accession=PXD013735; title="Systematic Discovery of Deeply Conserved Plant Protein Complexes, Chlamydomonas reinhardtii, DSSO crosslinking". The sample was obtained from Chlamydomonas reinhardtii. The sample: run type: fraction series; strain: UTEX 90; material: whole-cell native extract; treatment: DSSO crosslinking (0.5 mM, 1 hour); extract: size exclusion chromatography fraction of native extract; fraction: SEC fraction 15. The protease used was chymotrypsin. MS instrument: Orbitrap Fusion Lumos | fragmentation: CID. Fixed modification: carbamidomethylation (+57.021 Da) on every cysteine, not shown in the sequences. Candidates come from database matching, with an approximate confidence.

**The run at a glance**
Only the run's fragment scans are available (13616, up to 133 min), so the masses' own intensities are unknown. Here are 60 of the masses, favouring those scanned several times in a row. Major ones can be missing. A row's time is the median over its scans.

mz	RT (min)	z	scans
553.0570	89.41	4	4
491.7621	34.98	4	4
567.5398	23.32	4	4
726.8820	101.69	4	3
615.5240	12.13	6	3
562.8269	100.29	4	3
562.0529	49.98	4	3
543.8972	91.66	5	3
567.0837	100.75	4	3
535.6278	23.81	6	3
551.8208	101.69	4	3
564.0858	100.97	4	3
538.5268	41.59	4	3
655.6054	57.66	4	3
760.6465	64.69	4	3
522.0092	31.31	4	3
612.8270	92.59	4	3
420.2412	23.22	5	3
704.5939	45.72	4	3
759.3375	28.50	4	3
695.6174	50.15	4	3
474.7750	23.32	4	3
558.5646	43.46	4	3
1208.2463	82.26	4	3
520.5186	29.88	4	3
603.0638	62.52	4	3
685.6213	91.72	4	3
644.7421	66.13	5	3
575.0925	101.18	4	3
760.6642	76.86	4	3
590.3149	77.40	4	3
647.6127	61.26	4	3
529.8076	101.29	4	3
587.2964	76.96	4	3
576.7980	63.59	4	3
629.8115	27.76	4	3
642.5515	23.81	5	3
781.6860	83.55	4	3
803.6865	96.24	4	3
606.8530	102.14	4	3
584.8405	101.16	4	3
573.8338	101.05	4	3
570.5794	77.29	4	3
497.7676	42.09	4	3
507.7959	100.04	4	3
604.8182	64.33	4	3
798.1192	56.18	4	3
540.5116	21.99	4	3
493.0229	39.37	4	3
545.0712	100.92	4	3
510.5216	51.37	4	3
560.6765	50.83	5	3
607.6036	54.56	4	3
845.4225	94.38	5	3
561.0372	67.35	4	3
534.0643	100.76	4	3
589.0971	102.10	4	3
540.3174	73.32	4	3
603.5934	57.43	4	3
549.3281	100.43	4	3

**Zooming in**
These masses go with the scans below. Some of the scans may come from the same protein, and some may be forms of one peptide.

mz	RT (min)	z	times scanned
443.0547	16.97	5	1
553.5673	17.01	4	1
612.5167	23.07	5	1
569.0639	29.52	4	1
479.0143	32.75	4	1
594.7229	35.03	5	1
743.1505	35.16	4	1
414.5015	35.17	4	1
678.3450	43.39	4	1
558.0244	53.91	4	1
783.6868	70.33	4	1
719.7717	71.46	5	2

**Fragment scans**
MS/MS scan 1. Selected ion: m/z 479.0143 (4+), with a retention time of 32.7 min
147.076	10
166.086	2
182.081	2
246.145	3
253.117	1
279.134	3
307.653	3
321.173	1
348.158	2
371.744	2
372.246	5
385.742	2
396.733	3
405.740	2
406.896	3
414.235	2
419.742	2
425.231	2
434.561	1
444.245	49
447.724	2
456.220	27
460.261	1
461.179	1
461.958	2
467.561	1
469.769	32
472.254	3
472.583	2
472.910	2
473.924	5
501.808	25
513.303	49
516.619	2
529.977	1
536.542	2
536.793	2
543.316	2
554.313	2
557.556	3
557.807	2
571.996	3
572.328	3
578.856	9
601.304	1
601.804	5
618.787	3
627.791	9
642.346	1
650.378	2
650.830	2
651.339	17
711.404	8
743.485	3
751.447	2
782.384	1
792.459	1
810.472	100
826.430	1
Peptide matches:
1. RRGEDAPEPRVVGKISF	secure, 99%
Protein: Kinesin-like protein (CHLRE_09g386700v5, A0A2K3DCE9)
Peak labels: 166.086 [y1]; 253.117 [y2]; 307.653 [b5(2+)]; 456.220 [b8(2+)]; 473.924 [b13(3+)]; 501.808 [y9(2+)]; 516.619 [b14(3+)]; 554.313 [b15(3+)]; 782.384 [b7]

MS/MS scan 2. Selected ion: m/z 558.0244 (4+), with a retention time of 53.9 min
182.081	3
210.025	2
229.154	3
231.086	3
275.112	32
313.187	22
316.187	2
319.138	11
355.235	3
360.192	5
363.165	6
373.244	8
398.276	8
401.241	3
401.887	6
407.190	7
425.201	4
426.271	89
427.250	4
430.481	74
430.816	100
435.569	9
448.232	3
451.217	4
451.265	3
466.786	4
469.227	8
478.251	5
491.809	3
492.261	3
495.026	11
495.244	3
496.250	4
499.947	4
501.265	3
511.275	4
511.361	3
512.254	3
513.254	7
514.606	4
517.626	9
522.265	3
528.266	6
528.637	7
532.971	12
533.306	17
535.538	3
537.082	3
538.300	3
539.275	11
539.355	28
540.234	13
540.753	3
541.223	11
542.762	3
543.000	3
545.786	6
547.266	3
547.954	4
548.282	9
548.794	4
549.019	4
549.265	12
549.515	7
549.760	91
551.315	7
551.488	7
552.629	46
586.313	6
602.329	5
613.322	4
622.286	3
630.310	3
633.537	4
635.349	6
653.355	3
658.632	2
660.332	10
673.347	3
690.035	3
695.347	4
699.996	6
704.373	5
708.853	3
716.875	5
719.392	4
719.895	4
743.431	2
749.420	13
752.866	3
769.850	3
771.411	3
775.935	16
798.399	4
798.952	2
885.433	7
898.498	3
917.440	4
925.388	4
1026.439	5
Peptide matches:
1. KIHLGDTPNNLTDDDYREL	probable, 90%
Protein: Uncharacterized protein (CHLRE_02g079300v5, A8IAJ1)
Peak labels: 401.887 [b11(3+)]; 435.569 [b12(3+)]; 512.254 [b14(3+)]; 545.786 [b10(2+)]; 602.329 [b11(2+)]; 699.996 [b18(3+)]; 925.388 [y7]; 1026.439 [y8]

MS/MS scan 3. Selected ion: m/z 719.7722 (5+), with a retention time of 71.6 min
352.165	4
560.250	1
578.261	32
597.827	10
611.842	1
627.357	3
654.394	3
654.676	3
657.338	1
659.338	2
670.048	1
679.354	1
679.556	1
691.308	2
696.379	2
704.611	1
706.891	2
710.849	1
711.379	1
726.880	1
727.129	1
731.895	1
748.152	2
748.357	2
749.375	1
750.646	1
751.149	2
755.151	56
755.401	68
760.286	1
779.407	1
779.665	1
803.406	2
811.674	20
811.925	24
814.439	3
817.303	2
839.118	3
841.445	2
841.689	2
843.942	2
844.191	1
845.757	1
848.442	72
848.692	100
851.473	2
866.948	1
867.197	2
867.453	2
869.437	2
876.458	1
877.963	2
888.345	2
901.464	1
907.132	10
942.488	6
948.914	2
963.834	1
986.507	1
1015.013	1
Peptide matches:
1. VERSEIVVGSKEVPPKEGEPTGDDAIKGIPEFW	uncertain, 60%
Protein: Uncharacterized protein (CHLRE_09g416350v5, A8J513), if the peptide is right
Peak labels: 352.165 [y2]; 560.250 [y4-H2O]; 578.261 [y4]; 706.891 [b13(2+)]; 845.757 [b24(3+)]; 869.437 [b25(3+)]; 876.458 [y7]; 907.132 [b26(3+)]

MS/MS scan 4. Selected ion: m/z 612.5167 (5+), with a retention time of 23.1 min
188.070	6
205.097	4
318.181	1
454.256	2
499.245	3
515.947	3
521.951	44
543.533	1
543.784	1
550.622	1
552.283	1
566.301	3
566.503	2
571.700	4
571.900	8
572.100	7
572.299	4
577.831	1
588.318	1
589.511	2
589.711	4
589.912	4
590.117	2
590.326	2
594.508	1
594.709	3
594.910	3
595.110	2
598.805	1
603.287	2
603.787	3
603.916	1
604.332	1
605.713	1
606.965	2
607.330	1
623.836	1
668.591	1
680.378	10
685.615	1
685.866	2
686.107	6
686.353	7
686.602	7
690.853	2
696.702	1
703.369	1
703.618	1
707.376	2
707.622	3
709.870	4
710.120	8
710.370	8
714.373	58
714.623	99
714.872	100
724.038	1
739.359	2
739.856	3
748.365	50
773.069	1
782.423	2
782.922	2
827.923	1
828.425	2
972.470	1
Peptide matches:
1. DNRNNKQTPKSPDFRKKDDRTQALW	probable, 90%
Protein: 38 kDa RNA-binding protein (RB38, Q6EMK7)
Peak labels: 205.097 [y1]; 318.181 [y2]; 499.245 [b13(3+)]; 521.951 [y12(3+)]; 589.511 [y24(5+)]; 589.711 [y24(5+) M+1]; 589.912 [y24(5+) M+2]; 590.117 [y24(5+) M+3]; 598.805 [b10(2+)]; 690.853 [b12(2+)]; 696.702 [y17(3+)]; 724.038 [b18(3+)]; 739.359 [b13-H2O(2+)]; 739.856 [b13-NH3(2+)]; 748.365 [b13(2+)]; 773.069 [y19(3+)]; 782.423 [y12(2+)]; 782.922 [y12(2+) M+1]

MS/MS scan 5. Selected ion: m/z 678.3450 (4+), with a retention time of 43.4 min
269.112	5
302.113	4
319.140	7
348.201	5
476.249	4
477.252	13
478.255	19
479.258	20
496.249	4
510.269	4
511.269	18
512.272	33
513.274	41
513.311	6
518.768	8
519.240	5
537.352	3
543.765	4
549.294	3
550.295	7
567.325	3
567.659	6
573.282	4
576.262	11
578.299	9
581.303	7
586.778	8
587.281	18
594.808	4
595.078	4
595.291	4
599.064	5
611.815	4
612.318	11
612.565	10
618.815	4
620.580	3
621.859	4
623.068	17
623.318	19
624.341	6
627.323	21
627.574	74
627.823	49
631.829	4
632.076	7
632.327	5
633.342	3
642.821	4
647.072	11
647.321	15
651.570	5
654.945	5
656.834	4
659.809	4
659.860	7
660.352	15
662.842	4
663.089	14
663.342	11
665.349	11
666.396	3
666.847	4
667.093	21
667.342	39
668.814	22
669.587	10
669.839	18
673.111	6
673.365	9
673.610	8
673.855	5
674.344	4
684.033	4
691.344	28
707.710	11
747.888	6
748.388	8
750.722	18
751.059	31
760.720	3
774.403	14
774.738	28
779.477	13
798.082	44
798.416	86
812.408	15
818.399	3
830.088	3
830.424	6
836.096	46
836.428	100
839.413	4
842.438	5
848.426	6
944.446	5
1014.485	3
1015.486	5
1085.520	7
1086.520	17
Peptide matches:
1. RQAERSAAPSTPELEAKRAAEAANW	probable, 85%
Protein: 38 kDa RNA-binding protein (RB38, Q6EMK7)
Peak labels: 302.113 [y2-NH3]; 319.140 [y2]; 518.768 [b10-H2O(2+)]; 578.299 [b11(2+)]; 656.834 [y12-NH3(2+)]; 660.352 [b18(3+)]; 665.349 [y12(2+)]; 684.033 [b19(3+)]; 691.344 [b13(2+)]; 707.710 [b20(3+)]; 747.888 [b14(2+)]; 748.388 [b14(2+) M+1]; 750.722 [b21(3+)]; 751.059 [b21(3+) M+1]; 774.403 [b22(3+)]; 774.738 [b22(3+) M+1]; 798.082 [b23(3+)]; 798.416 [b23(3+) M+1]; 812.408 [b15(2+)]; 836.096 [b24(3+)]; 836.428 [b24(3+) M+1]; 839.413 [b16-NH3(2+)]

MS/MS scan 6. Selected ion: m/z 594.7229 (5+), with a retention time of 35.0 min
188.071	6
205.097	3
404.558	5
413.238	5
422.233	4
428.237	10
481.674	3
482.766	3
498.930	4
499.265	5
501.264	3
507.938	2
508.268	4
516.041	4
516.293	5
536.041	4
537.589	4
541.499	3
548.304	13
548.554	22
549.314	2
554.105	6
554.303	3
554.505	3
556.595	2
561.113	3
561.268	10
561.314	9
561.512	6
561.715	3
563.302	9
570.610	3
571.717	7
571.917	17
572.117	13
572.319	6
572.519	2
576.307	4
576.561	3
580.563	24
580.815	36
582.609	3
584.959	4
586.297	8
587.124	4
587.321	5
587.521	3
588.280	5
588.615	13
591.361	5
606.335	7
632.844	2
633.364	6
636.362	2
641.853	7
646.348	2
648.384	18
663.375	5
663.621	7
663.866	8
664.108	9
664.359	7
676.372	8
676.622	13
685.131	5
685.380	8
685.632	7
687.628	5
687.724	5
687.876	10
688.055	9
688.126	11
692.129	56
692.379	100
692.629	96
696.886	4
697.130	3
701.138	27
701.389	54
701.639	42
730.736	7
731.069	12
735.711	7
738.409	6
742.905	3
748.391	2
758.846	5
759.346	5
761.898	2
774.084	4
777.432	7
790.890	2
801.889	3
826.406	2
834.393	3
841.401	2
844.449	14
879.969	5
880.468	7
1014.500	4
Peptide matches:
1. DNRTRKTNPKAPDFVRKDDRAVALW	uncertain, 60%
Protein: 38 kDa RNA-binding protein (RB38, Q6EMK7), if the peptide is right
Peak labels: 205.097 [y1]; 404.558 [b10(3+)]; 428.237 [b11(3+)]; 498.930 [b13(3+)]; 499.265 [b13(3+) M+1]; 563.302 [y14(3+)]; 571.717 [y24(5+)]; 571.917 [y24(5+) M+1]; 572.117 [y24(5+) M+2]; 572.319 [y24(5+) M+3]; 606.335 [b10(2+)]; 632.844 [b11-H2O(2+)]; 641.853 [b11(2+)]; 738.409 [y12(2+)]; 844.449 [y14(2+)]; 879.969 [y15(2+)]; 880.468 [y15(2+) M+1]

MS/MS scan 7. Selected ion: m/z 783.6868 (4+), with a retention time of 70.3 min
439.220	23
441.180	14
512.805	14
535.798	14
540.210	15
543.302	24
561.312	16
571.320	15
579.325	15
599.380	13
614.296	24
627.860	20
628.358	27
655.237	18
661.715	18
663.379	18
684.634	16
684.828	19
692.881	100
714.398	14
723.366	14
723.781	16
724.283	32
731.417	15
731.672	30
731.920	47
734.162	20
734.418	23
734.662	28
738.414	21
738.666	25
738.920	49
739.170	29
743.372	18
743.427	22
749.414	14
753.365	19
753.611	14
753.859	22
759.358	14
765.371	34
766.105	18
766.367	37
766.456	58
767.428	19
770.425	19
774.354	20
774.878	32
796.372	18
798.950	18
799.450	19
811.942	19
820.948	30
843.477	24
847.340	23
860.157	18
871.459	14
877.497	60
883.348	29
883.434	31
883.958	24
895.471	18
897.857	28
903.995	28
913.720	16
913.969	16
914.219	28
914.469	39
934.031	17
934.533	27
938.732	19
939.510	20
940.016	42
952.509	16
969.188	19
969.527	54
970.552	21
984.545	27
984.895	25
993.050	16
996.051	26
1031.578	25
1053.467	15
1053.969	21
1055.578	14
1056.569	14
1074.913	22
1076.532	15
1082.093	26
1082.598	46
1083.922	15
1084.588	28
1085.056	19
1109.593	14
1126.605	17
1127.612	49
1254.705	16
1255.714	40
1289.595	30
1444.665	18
Peptide matches:
1. IIGDRQTGKTAIAVDTILNQKGKGVICVY	probable, 90%
Protein: ATP synthase subunit alpha, chloroplastic (atpA, P26526)
Peak labels: 441.180 [y3]; 535.798 [b10(2+)]; 571.320 [b11(2+)]; 627.860 [b12(2+)]; 628.358 [b12(2+) M+1]; 663.379 [b13(2+)]; 770.425 [b15(2+)]; 811.942 [b16-H2O(2+)]; 820.948 [b16(2+)]; 860.157 [b25(3+)]; 877.497 [b17(2+)]; 895.471 [y8]; 897.857 [b26(3+)]; 903.995 [y16(2+)]; 934.031 [b18(2+)]; 934.533 [b18(2+) M+1]; 939.510 [y17(2+)]; 940.016 [y17(2+) M+1]; 952.509 [b9-NH3]; 969.188 [y27(3+)]; 969.527 [y27(3+) M+1]; 996.051 [y18(2+)]; 1031.578 [y19(2+)]; 1082.093 [y20(2+)]; 1082.598 [y20(2+) M+1]; 1254.705 [b12]

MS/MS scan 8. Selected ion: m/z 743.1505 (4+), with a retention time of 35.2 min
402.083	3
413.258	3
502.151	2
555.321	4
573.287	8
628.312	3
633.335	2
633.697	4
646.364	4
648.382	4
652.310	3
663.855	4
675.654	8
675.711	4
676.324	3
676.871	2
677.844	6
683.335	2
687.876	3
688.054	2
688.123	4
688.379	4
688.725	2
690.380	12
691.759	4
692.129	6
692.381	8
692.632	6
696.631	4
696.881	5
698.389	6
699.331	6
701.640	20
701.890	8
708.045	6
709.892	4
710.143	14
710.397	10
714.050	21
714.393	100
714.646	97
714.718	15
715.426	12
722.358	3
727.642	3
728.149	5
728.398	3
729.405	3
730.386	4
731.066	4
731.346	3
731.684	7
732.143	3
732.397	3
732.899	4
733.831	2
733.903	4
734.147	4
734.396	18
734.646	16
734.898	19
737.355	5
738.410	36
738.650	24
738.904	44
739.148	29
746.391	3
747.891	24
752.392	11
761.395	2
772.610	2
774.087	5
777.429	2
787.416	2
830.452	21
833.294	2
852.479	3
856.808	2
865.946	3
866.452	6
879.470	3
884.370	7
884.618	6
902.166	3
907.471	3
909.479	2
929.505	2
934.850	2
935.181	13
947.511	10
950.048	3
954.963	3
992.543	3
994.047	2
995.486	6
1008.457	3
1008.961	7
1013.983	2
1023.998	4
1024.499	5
Peptide matches:
1. DNRTRKTNPKAPDFVRKDDRAVALW	probable, 90%
Protein: 38 kDa RNA-binding protein (RB38, Q6EMK7)
Peak labels: 633.335 [b11-NH3(2+)]; 675.711 [b17(3+)]; 690.380 [b12(2+)]; 714.050 [b18(3+)]; 714.393 [y24(4+)]; 714.646 [y24(4+) M+1]; 715.426 [y6]; 729.405 [y12-H2O(2+)]; 738.410 [y12(2+)]; 738.650 [parent-H2O(4+)]; 738.904 [parent-H2O(4+) M+1]; 739.148 [parent-H2O(4+) M+2]; 747.891 [b13(2+)]; 752.392 [b19(3+)]; 787.416 [y13-NH3(2+)]; 830.452 [y7]; 992.543 [y17(2+)]

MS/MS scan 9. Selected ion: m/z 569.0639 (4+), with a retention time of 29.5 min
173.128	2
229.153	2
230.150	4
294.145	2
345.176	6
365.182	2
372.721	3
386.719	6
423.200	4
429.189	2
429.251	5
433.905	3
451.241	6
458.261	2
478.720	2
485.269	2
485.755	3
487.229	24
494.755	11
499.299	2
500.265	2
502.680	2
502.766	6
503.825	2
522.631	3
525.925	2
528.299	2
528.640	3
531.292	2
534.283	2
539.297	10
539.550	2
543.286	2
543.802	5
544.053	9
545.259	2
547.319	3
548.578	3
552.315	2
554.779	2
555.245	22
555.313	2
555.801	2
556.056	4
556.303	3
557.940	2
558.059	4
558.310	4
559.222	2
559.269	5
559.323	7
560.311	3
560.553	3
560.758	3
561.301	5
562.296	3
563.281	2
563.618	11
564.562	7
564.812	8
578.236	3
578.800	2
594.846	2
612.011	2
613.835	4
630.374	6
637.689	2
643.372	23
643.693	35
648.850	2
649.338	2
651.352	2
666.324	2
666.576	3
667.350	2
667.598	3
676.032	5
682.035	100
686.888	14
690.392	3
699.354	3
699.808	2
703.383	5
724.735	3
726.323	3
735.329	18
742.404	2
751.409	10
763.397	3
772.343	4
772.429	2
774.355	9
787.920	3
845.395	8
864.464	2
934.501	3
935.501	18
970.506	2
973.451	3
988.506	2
Peptide matches:
1. TKDSRAIESPAPGIVARRSVY	probable, 90%
Protein: ATP synthase subunit alpha, chloroplastic (atpA, P26526)
Peak labels: 230.150 [b2]; 345.176 [b3]; 386.719 [b7(2+)]; 429.251 [y12(3+)]; 451.241 [b8(2+)]; 458.261 [y13(3+)]; 485.755 [b9-H2O(2+)]; 494.755 [b9(2+)]; 534.283 [b10-H2O(2+)]; 543.286 [b10(2+)]; 543.802 [y20(4+)]; 544.053 [y20(4+) M+1]; 559.323 [y10(2+)]; 564.562 [parent-H2O(4+)]; 564.812 [parent-NH3(4+)]; 578.800 [b11(2+)]; 594.846 [y11(2+)]; 643.372 [y12(2+)]; 643.693 [y18(3+)]; 682.035 [y19(3+)]; 686.888 [y13(2+)]; 724.735 [y20(3+)]; 742.404 [y14-H2O(2+)]; 772.429 [b7]; 988.506 [b9]

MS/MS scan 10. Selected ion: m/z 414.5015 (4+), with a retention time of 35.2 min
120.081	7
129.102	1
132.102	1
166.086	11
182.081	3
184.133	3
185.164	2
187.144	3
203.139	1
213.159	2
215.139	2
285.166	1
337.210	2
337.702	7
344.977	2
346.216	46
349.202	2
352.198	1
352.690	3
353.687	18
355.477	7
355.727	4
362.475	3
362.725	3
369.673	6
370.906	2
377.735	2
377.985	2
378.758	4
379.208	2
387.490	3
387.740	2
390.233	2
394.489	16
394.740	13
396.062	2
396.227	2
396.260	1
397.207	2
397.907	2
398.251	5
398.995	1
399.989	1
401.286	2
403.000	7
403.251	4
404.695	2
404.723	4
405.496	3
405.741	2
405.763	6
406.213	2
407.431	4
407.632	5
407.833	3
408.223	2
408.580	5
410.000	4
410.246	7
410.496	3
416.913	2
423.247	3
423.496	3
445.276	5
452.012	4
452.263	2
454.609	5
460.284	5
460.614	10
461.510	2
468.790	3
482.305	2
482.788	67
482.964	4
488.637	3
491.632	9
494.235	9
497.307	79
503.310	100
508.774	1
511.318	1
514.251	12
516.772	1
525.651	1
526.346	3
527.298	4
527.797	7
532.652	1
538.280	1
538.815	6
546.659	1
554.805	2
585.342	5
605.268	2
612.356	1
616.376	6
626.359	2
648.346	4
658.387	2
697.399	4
Peptide matches:
1. RQLAPRLEARGIKF	favoured, 65%
Protein: Deoxyribodipyrimidine photo-lyase (PHR2, Q9XHE2), if the peptide is right
Peak labels: 120.081 [F immonium]; 166.086 [y1]; 285.166 [b2]; 337.702 [y6-NH3(2+)]; 346.216 [y6(2+)]; 397.907 [b10(3+)]; 398.251 [b3]; 410.000 [parent-H2O(4+)]; 410.246 [parent-NH3(4+)]; 410.496 [parent-NH3(4+) M+1]; 416.913 [b11(3+)]; 452.263 [b4-NH3]; 454.609 [b12(3+)]; 482.788 [b8(2+)]; 497.307 [b13(3+)]; 585.342 [y10-NH3(2+)]

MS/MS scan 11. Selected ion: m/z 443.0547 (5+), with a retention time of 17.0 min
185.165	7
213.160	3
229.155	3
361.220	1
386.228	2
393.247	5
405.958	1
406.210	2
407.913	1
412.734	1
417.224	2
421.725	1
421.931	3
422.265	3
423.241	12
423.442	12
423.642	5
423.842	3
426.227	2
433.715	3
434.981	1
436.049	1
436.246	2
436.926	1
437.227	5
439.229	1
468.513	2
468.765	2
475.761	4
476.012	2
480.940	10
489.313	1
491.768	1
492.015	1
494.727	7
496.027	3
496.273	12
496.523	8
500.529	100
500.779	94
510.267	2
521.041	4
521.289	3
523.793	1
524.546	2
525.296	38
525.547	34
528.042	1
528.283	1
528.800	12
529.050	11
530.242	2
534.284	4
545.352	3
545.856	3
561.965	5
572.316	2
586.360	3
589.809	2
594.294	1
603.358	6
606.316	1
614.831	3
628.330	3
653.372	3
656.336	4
Peptide matches:
1. LVQRPKTARDFQPANKRSV	probable, 90%
Protein: Ribulose bisphosphate carboxylase small subunit, chloroplastic 1 (RBCS1, P00873)
Peak labels: 185.165 [a2]; 213.160 [b2]; 361.220 [y3]; 386.228 [y7(2+)]; 480.940 [b12(3+)]; 489.313 [y4]; 523.793 [y9(2+)]; 572.316 [y15(3+)]; 603.358 [y5]

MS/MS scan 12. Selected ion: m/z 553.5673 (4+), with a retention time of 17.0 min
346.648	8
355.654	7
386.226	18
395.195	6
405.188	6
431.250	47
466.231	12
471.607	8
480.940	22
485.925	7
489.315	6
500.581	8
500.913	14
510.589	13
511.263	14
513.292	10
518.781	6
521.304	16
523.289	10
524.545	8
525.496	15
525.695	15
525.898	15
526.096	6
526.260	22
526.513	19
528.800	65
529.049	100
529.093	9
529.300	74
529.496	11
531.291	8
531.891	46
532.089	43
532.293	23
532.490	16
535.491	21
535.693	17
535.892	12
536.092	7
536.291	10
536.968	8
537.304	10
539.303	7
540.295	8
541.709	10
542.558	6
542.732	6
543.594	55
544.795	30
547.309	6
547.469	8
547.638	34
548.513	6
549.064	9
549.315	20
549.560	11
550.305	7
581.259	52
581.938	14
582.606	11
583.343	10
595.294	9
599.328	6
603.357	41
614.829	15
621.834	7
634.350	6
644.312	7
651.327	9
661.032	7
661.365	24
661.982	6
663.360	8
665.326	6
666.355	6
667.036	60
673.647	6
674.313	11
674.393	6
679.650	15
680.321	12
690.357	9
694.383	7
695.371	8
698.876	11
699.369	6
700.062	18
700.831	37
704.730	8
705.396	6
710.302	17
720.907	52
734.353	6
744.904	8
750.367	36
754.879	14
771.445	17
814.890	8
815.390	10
Same neutral mass as scan 11, at another charge and at about the same time. The peaks in common include scan 11's b12(3+), y4, y5 and y7(2+).
Peptide matches:
1. LVQRPKTARDFQPANKRSV	probable, 90%
Protein: Ribulose bisphosphate carboxylase small subunit, chloroplastic 1 (RBCS1, P00873)
Peak labels: 386.226 [y7(2+)]; 480.940 [b12(3+)]; 489.315 [y4]; 513.292 [b13(3+)]; 536.968 [b14(3+)]; 537.304 [b14(3+) M+1]; 549.064 [parent-H2O(4+)]; 549.315 [parent-NH3(4+)]; 549.560 [parent-NH3(4+) M+1]; 583.343 [b10(2+)]; 603.357 [y5]; 667.036 [y17(3+)]; 674.393 [y6]; 700.062 [y18(3+)]; 720.907 [b12(2+)]; 771.445 [y7]

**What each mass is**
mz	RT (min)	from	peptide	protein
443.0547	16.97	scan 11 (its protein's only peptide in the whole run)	LVQRPKTARDFQPANKRSV	RBCS1 (rests on one peptide)
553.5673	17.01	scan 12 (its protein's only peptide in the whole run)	LVQRPKTARDFQPANKRSV	RBCS1 (rests on one peptide)
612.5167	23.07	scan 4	DNRNNKQTPKSPDFRKKDDRTQALW	RB38
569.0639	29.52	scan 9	TKDSRAIESPAPGIVARRSVY	atpA
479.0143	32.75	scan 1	RRGEDAPEPRVVGKISF	Kinesin-like protein (A0A2K3DCE9)
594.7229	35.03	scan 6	DNRTRKTNPKAPDFVRKDDRAVALW (uncertain)	RB38, if the peptide is right
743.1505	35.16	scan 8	DNRTRKTNPKAPDFVRKDDRAVALW	RB38
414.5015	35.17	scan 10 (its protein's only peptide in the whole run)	RQLAPRLEARGIKF (uncertain)	PHR2, if the peptide is right (rests on one peptide)
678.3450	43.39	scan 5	RQAERSAAPSTPELEAKRAAEAANW	RB38
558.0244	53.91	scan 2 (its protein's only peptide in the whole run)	KIHLGDTPNNLTDDDYREL	Uncharacterized protein (A8IAJ1) (rests on one peptide)
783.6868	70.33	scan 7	IIGDRQTGKTAIAVDTILNQKGKGVICVY	atpA
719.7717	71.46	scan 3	VERSEIVVGSKEVPPKEGEPTGDDAIKGIPEFW (uncertain)	Uncharacterized protein (A8J513), if the peptide is right

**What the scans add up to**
- Scans 4, 5 and 8: 3 peptides of 38 kDa RNA-binding protein (RB38, Q6EMK7). These scans cover residues 59-83, 297-321 and 333-357 of its 382 residues. Scan 6 may belong here too.
- Scans 7 and 9: 2 peptides of ATP synthase subunit alpha, chloroplastic (atpA, P26526). These scans cover residues 124-144 and 168-196 of its 508 residues.